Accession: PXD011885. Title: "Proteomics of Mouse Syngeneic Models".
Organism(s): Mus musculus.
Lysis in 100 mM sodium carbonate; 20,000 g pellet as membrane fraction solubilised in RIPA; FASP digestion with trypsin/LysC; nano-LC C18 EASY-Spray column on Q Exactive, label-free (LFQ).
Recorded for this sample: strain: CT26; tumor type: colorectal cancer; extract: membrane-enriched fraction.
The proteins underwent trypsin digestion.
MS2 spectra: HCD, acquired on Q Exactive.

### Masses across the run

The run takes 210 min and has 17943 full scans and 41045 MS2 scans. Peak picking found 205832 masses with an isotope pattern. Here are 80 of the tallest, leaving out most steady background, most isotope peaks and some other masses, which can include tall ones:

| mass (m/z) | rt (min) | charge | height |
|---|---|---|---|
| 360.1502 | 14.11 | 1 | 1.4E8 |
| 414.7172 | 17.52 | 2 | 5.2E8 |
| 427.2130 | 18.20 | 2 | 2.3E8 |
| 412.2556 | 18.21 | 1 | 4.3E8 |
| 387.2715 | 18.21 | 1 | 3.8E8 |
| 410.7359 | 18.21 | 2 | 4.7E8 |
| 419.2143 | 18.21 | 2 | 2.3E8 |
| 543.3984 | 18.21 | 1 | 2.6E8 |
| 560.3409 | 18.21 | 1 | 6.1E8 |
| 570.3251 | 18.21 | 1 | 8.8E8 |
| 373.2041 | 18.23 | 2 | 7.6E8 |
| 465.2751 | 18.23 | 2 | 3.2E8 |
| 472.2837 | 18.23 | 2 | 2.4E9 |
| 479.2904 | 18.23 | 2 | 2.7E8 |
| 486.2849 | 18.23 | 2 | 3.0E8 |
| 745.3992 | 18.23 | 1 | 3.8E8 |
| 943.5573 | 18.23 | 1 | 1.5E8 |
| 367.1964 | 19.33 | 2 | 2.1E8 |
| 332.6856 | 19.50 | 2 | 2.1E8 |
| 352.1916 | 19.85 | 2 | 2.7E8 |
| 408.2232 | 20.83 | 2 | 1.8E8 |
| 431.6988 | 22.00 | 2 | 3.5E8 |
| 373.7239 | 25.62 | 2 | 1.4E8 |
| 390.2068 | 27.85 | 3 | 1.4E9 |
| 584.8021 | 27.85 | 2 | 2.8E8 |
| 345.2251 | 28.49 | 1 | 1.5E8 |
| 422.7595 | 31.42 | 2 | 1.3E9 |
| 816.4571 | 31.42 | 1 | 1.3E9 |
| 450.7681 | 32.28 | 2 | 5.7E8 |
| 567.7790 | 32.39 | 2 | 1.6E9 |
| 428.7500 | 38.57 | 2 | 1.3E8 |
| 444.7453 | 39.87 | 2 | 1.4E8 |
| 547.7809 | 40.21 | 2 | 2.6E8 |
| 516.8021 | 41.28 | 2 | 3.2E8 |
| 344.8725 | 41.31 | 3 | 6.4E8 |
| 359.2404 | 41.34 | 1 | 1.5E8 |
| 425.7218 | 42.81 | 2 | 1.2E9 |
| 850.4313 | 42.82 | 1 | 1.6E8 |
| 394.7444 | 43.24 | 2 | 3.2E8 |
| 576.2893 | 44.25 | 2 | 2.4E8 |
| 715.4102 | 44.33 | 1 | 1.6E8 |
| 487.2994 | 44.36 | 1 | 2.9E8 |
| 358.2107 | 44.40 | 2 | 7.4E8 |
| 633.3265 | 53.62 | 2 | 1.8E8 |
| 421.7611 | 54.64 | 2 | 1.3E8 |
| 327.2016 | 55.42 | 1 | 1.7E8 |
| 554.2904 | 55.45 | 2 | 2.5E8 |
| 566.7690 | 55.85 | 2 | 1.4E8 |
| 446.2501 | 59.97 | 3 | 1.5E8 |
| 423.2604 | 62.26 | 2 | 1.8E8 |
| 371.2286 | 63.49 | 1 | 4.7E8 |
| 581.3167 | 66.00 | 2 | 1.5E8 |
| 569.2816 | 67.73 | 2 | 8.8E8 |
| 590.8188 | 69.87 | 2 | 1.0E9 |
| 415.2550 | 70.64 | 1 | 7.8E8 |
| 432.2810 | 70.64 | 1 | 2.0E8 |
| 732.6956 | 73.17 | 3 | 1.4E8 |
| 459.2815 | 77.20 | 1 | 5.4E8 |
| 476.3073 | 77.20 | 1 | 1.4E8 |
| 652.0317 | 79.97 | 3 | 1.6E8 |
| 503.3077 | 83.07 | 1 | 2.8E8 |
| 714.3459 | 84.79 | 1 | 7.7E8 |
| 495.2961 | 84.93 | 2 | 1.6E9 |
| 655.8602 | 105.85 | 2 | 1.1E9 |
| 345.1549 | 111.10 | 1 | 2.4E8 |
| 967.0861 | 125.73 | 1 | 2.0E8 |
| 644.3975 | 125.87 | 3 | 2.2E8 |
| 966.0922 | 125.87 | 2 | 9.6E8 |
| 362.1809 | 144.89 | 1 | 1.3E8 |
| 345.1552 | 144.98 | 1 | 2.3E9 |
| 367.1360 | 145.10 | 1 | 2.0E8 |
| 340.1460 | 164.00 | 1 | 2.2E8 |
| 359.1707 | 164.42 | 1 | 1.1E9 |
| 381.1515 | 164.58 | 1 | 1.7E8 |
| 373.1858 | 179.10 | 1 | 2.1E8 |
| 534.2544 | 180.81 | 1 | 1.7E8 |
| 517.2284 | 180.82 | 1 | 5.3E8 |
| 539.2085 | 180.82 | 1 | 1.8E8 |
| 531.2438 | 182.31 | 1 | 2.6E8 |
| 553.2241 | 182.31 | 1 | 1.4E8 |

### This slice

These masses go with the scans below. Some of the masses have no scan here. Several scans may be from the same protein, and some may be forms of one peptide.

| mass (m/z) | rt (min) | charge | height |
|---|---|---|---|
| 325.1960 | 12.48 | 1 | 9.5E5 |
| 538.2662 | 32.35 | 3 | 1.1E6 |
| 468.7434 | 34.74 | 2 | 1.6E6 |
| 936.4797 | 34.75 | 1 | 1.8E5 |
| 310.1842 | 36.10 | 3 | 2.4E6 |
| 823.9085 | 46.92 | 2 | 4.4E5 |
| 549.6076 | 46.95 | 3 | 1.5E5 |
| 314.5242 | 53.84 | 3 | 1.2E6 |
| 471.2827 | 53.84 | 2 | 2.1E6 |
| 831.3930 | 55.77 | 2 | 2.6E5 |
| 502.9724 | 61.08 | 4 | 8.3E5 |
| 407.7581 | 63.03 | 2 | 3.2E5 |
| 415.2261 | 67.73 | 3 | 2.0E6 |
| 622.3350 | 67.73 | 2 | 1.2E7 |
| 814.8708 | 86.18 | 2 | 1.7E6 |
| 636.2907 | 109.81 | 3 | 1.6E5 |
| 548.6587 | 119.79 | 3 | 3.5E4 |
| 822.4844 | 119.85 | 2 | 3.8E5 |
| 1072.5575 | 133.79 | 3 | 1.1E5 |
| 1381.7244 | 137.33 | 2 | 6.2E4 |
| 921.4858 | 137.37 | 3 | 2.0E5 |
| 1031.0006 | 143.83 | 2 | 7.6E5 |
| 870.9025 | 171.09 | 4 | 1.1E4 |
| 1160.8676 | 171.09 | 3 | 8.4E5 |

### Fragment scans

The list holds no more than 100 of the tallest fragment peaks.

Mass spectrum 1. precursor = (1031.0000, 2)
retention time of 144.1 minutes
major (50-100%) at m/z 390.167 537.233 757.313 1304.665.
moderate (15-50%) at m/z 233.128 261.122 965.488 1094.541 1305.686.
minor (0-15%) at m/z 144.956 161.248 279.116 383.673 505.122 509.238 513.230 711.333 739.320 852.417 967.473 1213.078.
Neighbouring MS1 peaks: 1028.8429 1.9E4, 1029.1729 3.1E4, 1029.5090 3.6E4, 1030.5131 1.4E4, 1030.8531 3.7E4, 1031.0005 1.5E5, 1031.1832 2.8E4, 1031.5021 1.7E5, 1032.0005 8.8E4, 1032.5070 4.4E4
Top hit: TN(-nh3)GKEPELLEPIPYEFMA
Confidence in the match: outside chance, 35%
Other possibilities: another sequence or form, favoured, 65%
Assigned peaks: 233.128 int(PY-CO), 261.122 int(PY), 279.116 int(FM), 390.167 int(PYE), 513.230 b5+, 537.233 int(PYEF), 711.333 a7+, 739.320 b7+, 757.313 y6+, 852.417 b8+, 965.488 b9+, 967.473 y8+, 1094.541 b10+, 1304.665 b12+

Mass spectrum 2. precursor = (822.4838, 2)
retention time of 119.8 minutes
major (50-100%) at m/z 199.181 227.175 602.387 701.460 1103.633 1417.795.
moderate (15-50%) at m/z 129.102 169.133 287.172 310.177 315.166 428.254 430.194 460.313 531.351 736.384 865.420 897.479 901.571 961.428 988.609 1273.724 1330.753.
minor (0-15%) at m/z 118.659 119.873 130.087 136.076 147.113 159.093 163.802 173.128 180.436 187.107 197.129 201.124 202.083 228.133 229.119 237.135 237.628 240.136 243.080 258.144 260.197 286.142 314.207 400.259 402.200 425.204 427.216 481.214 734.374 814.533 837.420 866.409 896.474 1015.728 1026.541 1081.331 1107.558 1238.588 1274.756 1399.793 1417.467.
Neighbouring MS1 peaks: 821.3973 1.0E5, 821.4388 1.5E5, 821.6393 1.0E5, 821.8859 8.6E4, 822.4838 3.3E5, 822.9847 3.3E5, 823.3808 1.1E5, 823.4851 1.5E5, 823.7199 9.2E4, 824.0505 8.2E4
Top hit: LLSGGLDSSLVAASLLK
Confidence in the match: secure, 99%
Assigned peaks: 129.102 y1-H2O+, 130.087 y1-NH3+, 147.113 y1+, 173.128 int(LS-CO), 199.181 a2+, 201.124 int(LS), 202.083 int(SGG), 227.175 b2+, 228.133 int(GGL), 229.119 int(LD), 240.136 int(LSG-H2O), 258.144 int(LSG), 260.197 y2+, 286.142 int(GLD), 314.207 b3+, 315.166 int(LSGG), 428.254 b5+, 460.313 y4+, 531.351 y5+, 602.387 y6+, 701.460 y7+, 814.533 y8+, 901.571 y9+, 988.609 y10+, 1103.633 y11+, 1273.724 y13+, 1330.753 y14+, 1399.793 y15-H2O+, 1417.795 y15+

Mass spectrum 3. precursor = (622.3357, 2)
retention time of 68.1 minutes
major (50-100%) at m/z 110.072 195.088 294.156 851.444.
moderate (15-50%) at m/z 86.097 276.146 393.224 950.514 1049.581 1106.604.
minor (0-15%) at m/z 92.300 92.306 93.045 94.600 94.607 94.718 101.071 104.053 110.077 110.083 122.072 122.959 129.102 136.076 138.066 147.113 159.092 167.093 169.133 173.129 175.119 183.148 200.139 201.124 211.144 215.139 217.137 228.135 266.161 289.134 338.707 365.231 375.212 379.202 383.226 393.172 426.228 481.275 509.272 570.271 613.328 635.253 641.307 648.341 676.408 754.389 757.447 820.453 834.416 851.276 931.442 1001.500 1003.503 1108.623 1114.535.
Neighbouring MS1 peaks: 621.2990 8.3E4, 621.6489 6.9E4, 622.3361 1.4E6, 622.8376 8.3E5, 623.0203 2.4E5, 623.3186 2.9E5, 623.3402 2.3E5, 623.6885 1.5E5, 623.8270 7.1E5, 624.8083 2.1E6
Top hit: HGVVPLATYMR
Confidence in the match: secure, 99%
Assigned peaks: 86.097 imm(L/I), 104.053 imm(M), 110.072 imm(H), 136.076 imm(Y), 167.093 a2+, 175.119 y1+, 183.148 int(PL-CO), 195.088 b2+, 211.144 int(PL), 266.161 a3+, 276.146 b3-H2O+, 289.134 y2-NH3+, 294.156 b3+, 365.231 a4+, 375.212 b4-H2O+, 383.226 int(PLAT), 393.224 b4+, 426.228 y7++, 570.271 y4+, 613.328 precursor-H2O++, 641.307 y5+, 754.389 y6+, 834.416 y7-NH3+, 851.444 y7+, 950.514 y8+, 1049.581 y9+, 1106.604 y10+

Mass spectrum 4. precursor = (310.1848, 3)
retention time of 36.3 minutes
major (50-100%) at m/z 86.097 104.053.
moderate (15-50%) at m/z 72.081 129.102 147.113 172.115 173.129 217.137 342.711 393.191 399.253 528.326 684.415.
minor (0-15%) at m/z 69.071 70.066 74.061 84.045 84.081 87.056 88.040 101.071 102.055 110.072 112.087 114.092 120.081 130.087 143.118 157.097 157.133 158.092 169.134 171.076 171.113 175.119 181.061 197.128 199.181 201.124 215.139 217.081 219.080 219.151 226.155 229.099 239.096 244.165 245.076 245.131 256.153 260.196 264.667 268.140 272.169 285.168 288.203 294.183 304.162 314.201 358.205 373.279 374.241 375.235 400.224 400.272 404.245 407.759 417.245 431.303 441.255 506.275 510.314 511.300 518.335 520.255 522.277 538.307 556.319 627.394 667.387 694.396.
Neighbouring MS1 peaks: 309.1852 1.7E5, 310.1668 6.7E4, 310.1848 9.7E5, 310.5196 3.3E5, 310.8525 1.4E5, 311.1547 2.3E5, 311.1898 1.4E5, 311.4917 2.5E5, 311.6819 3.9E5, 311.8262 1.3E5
Top hit: MLGVQRPK
Confidence in the match: secure, 99%
Assigned peaks: 70.066 imm(P), 72.081 imm(V), 74.061 y1++, 84.045 imm(Q-NH3), 84.081 imm(K-NH3), 86.097 imm(L/I), 101.071 imm(Q), 104.053 imm(M), 112.087 imm(R-NH3), 129.102 y1-H2O+, 130.087 y1-NH3+, 143.118 int(LG-CO), 147.113 y1+, 157.097 int(GV), 171.113 int(LG), 217.137 a2+, 226.155 y2-H2O+, 244.165 y2+, 245.131 b2+, 256.153 y4-NH3++, 264.667 y4++, 285.168 int(QR), 314.201 y5++, 342.711 y6++, 399.253 y7++, 441.255 int(GVQR), 510.314 y4-H2O+, 511.300 y4-NH3+, 528.326 y4+, 627.394 y5+, 667.387 y6-NH3+, 684.415 y6+

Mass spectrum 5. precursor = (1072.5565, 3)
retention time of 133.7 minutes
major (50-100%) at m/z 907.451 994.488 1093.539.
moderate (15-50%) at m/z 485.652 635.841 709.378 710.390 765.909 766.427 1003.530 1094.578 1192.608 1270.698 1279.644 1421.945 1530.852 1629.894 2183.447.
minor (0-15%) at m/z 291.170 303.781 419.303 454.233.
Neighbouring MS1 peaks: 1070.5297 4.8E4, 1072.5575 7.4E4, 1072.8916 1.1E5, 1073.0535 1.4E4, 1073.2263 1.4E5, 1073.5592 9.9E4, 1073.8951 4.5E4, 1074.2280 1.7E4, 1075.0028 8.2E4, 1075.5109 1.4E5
Top hit: LRPLSYPQTDVFLVC(cam)FSVVSPSSFENVK
Confidence in the match: probable, 90%
Assigned peaks: 454.233 y8++, 635.841 b11++, 709.378 b12++, 765.909 b13++, 907.451 y8+, 994.488 y9+, 1003.530 b17-H2O++, 1093.539 y10+, 1192.608 y11+, 1270.698 b11+, 1279.644 y12+, 1530.852 b13+, 1629.894 b14+

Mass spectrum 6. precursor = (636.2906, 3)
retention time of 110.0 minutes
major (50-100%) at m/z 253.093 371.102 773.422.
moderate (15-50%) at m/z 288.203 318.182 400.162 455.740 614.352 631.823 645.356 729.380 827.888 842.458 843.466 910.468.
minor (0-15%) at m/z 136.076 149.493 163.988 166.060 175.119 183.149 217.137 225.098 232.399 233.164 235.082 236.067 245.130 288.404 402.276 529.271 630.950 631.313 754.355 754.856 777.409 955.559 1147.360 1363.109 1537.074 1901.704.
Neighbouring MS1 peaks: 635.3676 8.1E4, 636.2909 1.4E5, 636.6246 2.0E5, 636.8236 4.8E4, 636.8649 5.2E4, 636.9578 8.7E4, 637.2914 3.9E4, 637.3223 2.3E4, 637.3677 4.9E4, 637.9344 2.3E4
Top hit: DHFMDGFFHQVEEIR
Confidence in the match: secure, 99%
Assigned peaks: 175.119 y1+, 225.098 a2+, 235.082 b2-H2O+, 253.093 b2+, 288.203 y2+, 400.162 b3+, 455.740 y7++, 529.271 y8++, 631.313 y10++, 645.356 y5+, 754.355 y12++, 754.856 y12++ M+1, 773.422 y6+, 827.888 y13++, 910.468 y7+

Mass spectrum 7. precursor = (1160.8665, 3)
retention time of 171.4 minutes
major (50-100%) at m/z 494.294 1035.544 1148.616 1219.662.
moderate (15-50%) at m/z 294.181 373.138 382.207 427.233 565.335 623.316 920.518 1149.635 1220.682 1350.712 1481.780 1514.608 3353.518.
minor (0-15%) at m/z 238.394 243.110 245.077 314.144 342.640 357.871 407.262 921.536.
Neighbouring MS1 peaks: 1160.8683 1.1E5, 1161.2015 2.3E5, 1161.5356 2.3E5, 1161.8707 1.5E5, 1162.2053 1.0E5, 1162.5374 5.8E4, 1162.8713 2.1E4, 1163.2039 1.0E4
Top hit: AGNALGGVDNEEEEELGDEAMMALDQNLASLFK
Confidence in the match: probable, 90%
Assigned peaks: 243.110 b3+, 245.077 int(DE), 294.181 y2+, 314.144 b4+, 407.262 y3+, 427.233 b5+, 494.294 y4+, 565.335 y5+, 623.316 b8-NH3+, 920.518 y8+, 1035.544 y9+, 1148.616 y10+, 1219.662 y11+, 1350.712 y12+, 1514.608 b15+

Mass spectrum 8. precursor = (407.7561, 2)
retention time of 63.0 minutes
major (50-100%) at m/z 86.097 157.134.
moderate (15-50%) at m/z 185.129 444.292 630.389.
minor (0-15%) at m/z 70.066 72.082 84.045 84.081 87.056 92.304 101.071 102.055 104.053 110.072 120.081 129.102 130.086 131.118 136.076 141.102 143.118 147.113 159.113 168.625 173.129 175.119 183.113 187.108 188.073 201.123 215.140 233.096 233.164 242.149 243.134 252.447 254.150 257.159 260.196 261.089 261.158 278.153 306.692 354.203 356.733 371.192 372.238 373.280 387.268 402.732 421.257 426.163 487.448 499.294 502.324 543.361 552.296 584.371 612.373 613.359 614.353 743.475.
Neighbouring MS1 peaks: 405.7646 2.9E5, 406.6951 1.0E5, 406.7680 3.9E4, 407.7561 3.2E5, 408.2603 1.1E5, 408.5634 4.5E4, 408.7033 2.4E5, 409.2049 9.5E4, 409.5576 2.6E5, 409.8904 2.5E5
Top hit: ALQELLK
Confidence in the match: secure, 99%
Assigned peaks: 84.045 imm(E-H2O), 84.081 imm(K-NH3), 86.097 imm(L/I), 101.071 imm(Q), 102.055 imm(E), 129.102 y1-H2O+, 130.086 y1-NH3+, 147.113 y1+, 157.134 a2+, 185.129 b2+, 215.140 int(EL-CO), 242.149 int(LQ), 243.134 int(EL), 260.196 y2+, 306.692 y5-H2O++, 371.192 int(LQE), 372.238 y6++, 373.280 y3+, 502.324 y4+, 612.373 y5-H2O+, 613.359 y5-NH3+, 630.389 y5+, 743.475 y6+

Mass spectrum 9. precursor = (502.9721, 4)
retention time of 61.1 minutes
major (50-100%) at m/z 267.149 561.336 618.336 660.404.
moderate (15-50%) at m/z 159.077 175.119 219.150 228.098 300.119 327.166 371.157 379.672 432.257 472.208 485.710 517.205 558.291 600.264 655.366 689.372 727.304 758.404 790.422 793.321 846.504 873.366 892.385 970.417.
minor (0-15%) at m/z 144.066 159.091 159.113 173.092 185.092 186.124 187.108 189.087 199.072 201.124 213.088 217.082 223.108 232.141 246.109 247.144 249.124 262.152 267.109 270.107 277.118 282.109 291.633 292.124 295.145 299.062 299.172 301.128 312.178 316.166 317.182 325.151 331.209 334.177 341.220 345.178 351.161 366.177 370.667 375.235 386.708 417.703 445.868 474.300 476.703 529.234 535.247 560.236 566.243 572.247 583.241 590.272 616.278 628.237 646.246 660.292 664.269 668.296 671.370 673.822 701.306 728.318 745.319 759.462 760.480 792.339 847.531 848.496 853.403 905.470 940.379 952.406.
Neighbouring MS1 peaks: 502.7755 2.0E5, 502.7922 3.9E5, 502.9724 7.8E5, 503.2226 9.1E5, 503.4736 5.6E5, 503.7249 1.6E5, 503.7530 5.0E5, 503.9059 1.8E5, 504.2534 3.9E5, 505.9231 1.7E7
Top hit: FFESYHEVPDGTQC(cam)HR
Confidence in the match: secure, 99%
Assigned peaks: 175.119 y1+, 228.098 y3-NH3++, 267.149 a2+, 270.107 int(PDG), 292.124 y4-NH3++, 295.145 b2+, 312.178 y2+, 351.161 y5++, 366.177 int(HEV), 370.667 y6-H2O++, 371.157 y6-NH3++, 379.672 y6++, 445.868 y11+++, 472.208 y3+, 476.703 y8-H2O++, 485.710 y8++, 517.205 int(ESYH), 529.234 y13+++, 535.247 y9++, 572.247 y14+++, 583.241 y4-NH3+, 600.264 y4+, 668.296 y11++, 701.306 y5+, 793.321 b6-H2O+, 873.366 y7+, 940.379 b7+, 952.406 y8-H2O+, 970.417 y8+
Likely interfering peptide: SASVVSVISR, 2+, precursor 502.79. Ions: 159.077 b2+, 246.109 b3+, 262.152 y2+, 345.178 b4+, 375.235 y3+, 561.336 y5+, 660.404 y6+, 846.504 y8+

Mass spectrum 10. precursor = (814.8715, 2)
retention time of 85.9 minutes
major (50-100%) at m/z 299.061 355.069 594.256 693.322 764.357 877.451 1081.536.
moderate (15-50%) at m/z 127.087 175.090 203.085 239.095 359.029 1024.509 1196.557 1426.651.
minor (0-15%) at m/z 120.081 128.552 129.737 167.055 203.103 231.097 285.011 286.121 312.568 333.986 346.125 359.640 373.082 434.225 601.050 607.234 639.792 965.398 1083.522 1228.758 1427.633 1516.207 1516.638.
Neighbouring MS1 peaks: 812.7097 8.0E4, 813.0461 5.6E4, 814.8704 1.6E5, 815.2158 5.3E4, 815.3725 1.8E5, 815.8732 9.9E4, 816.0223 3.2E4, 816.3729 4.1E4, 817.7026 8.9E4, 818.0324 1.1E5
Top hit: AMTEDGFLAVC(cam)SEAK
Confidence in the match: secure, 99%
Assigned peaks: 120.081 imm(F), 175.090 a2+, 203.085 b2+, 203.103 int(TE-CO), 231.097 int(TE), 286.121 b3-H2O+, 346.125 int(TED), 434.225 y4+, 594.256 y5+, 693.322 y6+, 764.357 y7+, 877.451 y8+, 1024.509 y9+, 1081.536 y10+, 1196.557 y11+, 1426.651 y13+

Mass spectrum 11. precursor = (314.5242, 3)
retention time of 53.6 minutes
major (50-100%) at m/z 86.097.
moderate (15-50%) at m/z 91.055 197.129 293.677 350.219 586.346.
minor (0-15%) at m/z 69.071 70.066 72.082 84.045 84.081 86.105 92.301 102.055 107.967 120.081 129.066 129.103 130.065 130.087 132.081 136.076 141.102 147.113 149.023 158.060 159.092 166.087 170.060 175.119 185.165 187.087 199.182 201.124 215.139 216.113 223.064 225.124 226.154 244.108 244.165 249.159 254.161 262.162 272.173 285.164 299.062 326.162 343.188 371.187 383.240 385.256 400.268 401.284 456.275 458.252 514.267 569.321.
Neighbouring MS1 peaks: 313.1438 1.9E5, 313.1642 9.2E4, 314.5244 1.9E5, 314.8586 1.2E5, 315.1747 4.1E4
Top hit: EILWRPK
Confidence in the match: secure, 99%
Assigned peaks: 70.066 imm(P), 84.045 imm(E-H2O), 84.081 imm(K-NH3), 86.097 imm(L/I), 102.055 a1+, 129.103 y1-H2O+, 130.087 y1-NH3+, 147.113 y1+, 159.092 imm(W), 215.139 a2+, 225.124 b2-H2O+, 226.154 y2-H2O+, 244.165 y2+, 254.161 int(RP), 285.164 y4-NH3++, 293.677 y4++, 343.188 int(WR), 350.219 y5++, 383.240 y3-NH3+, 400.268 y3+, 456.275 int(LWR), 569.321 y4-NH3+, 586.346 y4+

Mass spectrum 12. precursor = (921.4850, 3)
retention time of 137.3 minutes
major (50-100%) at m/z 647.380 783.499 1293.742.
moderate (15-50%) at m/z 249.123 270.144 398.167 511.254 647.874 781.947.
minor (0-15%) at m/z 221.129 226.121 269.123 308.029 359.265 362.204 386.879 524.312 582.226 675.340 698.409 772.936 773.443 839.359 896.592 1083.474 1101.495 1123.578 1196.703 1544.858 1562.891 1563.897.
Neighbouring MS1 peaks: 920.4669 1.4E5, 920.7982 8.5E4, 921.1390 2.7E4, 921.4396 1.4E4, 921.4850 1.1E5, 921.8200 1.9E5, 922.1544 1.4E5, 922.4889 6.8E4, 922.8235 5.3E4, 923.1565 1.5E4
Top hit: TFITSDFMTGVPATPGNEIPVEVVLK
Confidence in the match: probable, 90%
Assigned peaks: 221.129 a2+, 249.123 b2+, 269.123 int(PGN), 270.144 int(PAT), 359.265 y3+, 362.204 b3+, 398.167 int(PGNE), 511.254 int(PGNEI), 524.312 int(PVEVV), 647.380 y12++, 772.936 y15-H2O++, 773.443 y15-NH3++, 781.947 y15++, 783.499 y7+, 896.592 y8+, 1083.474 b10-H2O+, 1101.495 b10+, 1196.703 y11+, 1293.742 y12+, 1544.858 y15-H2O+, 1562.891 y15+, 1563.897 y15+ M+1

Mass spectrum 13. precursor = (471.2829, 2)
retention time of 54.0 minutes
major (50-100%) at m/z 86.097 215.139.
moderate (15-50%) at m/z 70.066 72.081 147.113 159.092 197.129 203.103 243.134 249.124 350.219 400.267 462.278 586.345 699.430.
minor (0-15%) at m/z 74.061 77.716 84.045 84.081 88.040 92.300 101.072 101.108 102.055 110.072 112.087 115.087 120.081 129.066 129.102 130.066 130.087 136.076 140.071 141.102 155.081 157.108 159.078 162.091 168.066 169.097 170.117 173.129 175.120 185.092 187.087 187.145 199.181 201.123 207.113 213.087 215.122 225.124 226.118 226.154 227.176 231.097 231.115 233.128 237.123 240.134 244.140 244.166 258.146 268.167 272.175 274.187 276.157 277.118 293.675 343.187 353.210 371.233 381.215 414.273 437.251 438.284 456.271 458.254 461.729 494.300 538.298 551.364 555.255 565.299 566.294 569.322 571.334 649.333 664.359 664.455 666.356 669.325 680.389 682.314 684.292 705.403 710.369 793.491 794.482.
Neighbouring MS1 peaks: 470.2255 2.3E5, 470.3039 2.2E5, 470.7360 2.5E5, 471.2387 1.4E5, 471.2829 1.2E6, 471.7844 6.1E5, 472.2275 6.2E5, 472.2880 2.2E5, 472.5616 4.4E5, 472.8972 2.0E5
The same neutral mass as scan 11, at another charge and at about the same time. Shared peaks include scan 11's y1+, y2+, y3+, y4+, y4++ and y5++.
Top hit: EILWRPK
Confidence in the match: probable, 95%
Assigned peaks: 70.066 imm(P), 84.045 imm(E-H2O), 84.081 imm(K-NH3), 86.097 imm(L/I), 101.108 imm(K), 102.055 a1+, 112.087 imm(R-NH3), 129.102 y1-H2O+, 130.087 y1-NH3+, 147.113 y1+, 159.092 imm(W), 199.181 int(IL-CO), 215.139 a2+, 225.124 b2-H2O+, 226.154 y2-H2O+, 227.176 int(IL), 243.134 b2+, 244.166 y2+, 293.675 y4++, 343.187 int(WR), 350.219 y5++, 400.267 y3+, 456.271 int(LWR), 462.278 precursor-H2O++, 569.322 y4-NH3+, 586.345 y4+, 680.389 b5-H2O+, 699.430 y5+

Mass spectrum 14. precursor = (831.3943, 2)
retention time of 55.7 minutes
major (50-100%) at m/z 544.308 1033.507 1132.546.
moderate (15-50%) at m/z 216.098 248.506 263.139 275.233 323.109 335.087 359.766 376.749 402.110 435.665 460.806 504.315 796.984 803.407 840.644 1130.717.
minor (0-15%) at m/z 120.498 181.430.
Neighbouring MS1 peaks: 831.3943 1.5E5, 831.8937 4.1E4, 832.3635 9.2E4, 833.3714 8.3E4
Top hit: SQQDAVTEGAMPAATGK
Confidence in the match: probable, 90%
Assigned peaks: 216.098 b2+, 544.308 y6+, 803.407 y9+

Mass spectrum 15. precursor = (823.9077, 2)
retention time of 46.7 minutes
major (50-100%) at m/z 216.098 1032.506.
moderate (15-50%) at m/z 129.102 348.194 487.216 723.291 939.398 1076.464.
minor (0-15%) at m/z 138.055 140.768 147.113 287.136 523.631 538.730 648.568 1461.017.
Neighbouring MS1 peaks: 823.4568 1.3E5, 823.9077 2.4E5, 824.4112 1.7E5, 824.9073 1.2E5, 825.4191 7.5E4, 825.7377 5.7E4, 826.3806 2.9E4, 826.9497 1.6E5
Top hit: SQAAEKPLVSQMDDK
Confidence in the match: probable, 90%
Assigned peaks: 129.102 y1-H2O+, 147.113 y1+, 216.098 b2+, 287.136 b3+, 487.216 b5+, 1032.506 y9+

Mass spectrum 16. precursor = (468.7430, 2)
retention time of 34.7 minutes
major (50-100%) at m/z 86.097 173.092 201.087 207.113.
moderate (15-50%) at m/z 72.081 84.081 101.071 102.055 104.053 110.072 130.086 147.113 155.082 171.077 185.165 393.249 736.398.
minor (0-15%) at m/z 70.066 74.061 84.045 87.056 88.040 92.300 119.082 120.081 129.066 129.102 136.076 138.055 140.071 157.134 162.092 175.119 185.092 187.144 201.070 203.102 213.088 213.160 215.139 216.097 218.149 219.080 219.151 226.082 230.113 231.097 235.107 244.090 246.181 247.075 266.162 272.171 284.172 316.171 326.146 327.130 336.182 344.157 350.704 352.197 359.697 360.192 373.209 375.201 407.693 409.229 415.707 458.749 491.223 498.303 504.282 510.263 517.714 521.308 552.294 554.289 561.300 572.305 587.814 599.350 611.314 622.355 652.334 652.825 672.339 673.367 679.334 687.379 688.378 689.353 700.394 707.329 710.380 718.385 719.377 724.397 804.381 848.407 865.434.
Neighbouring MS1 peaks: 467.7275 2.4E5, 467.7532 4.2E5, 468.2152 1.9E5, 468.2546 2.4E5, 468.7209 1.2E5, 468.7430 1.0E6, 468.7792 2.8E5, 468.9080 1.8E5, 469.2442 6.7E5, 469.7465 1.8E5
Top hit: AENTQFVK
Confidence in the match: secure, 99%
Assigned peaks: 72.081 imm(V), 74.061 imm(T), 84.045 imm(E-H2O), 84.081 imm(K-NH3), 87.056 imm(N), 101.071 imm(Q), 102.055 imm(E), 120.081 imm(F), 129.102 y1-H2O+, 130.086 y1-NH3+, 147.113 y1+, 173.092 a2+, 201.087 b2+, 246.181 y2+, 326.146 int(NTQ-H2O), 344.157 int(NTQ), 359.697 y6-H2O++, 360.192 y6-NH3++, 375.201 int(QFV), 393.249 y3+, 491.223 int(NTQF), 504.282 y4-NH3+, 521.308 y4+, 622.355 y5+, 718.385 y6-H2O+, 719.377 y6-NH3+, 736.398 y6+, 848.407 y7-NH3+, 865.434 y7+

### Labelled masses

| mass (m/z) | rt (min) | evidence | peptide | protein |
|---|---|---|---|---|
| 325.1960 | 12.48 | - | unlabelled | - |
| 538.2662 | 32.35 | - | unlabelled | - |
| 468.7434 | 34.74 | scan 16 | AENTQFVK | Hmox2 |
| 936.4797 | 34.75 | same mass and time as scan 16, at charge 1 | AENTQFVK | Hmox2 |
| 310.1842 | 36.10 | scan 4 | MLGVQRPK | Mybbp1a |
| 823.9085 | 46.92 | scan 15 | SQAAEKPLVSQMDDK | Rexo4 |
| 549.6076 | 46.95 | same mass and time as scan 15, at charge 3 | SQAAEKPLVSQMDDK | Rexo4 |
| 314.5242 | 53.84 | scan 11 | EILWRPK | Asns |
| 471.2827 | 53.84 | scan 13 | EILWRPK | Asns |
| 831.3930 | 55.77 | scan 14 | SQQDAVTEGAMPAATGK | Mybbp1a |
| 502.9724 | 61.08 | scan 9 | FFESYHEVPDGTQC(cam)HR | Ndufa11 |
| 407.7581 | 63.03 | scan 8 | ALQELLK | Rexo4 |
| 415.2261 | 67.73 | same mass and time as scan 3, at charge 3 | HGVVPLATYMR | Rpl21 |
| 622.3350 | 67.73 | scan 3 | HGVVPLATYMR | Rpl21 |
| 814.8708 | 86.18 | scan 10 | AMTEDGFLAVC(cam)SEAK | Asns |
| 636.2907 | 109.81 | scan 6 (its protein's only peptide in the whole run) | DHFMDGFFHQVEEIR | Stx2 (rests on one peptide) |
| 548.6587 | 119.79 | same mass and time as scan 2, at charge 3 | LLSGGLDSSLVAASLLK | Asns |
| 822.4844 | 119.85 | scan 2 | LLSGGLDSSLVAASLLK | Asns |
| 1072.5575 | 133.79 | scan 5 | LRPLSYPQTDVFLVC(cam)FSVVSPSSFENVK | Cdc42 |
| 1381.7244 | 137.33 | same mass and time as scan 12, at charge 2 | TFITSDFMTGVPATPGNEIPVEVVLK | Gmps |
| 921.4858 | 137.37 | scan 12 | TFITSDFMTGVPATPGNEIPVEVVLK | Gmps |
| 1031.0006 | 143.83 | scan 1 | TN(-nh3)GKEPELLEPIPYEFMA (only a guess) | Rpl21, if the peptide is right |
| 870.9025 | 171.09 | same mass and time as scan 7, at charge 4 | AGNALGGVDNEEEEELGDEAMMALDQNLASLFK | Mybbp1a |
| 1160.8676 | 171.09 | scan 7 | AGNALGGVDNEEEEELGDEAMMALDQNLASLFK | Mybbp1a |

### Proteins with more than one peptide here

- Scans 2, 10, 11 and 13: 3 peptides of Asparagine synthetase [glutamine-hydrolyzing] (Asns, Q61024). These scans cover residues 148-162, 256-272 and 461-467 of its 561 residues.
- Scans 4, 7 and 14: 3 peptides of Myb-binding protein 1A (Mybbp1a, Q7TPV4). These scans cover residues 765-797, 1142-1149 and 1198-1214 of its 1344 residues.
- Scans 8 and 15: 2 peptides of RNA exonuclease 4 (Rexo4, Q6PAQ4). These scans cover residues 86-92 and 95-109 of its 432 residues.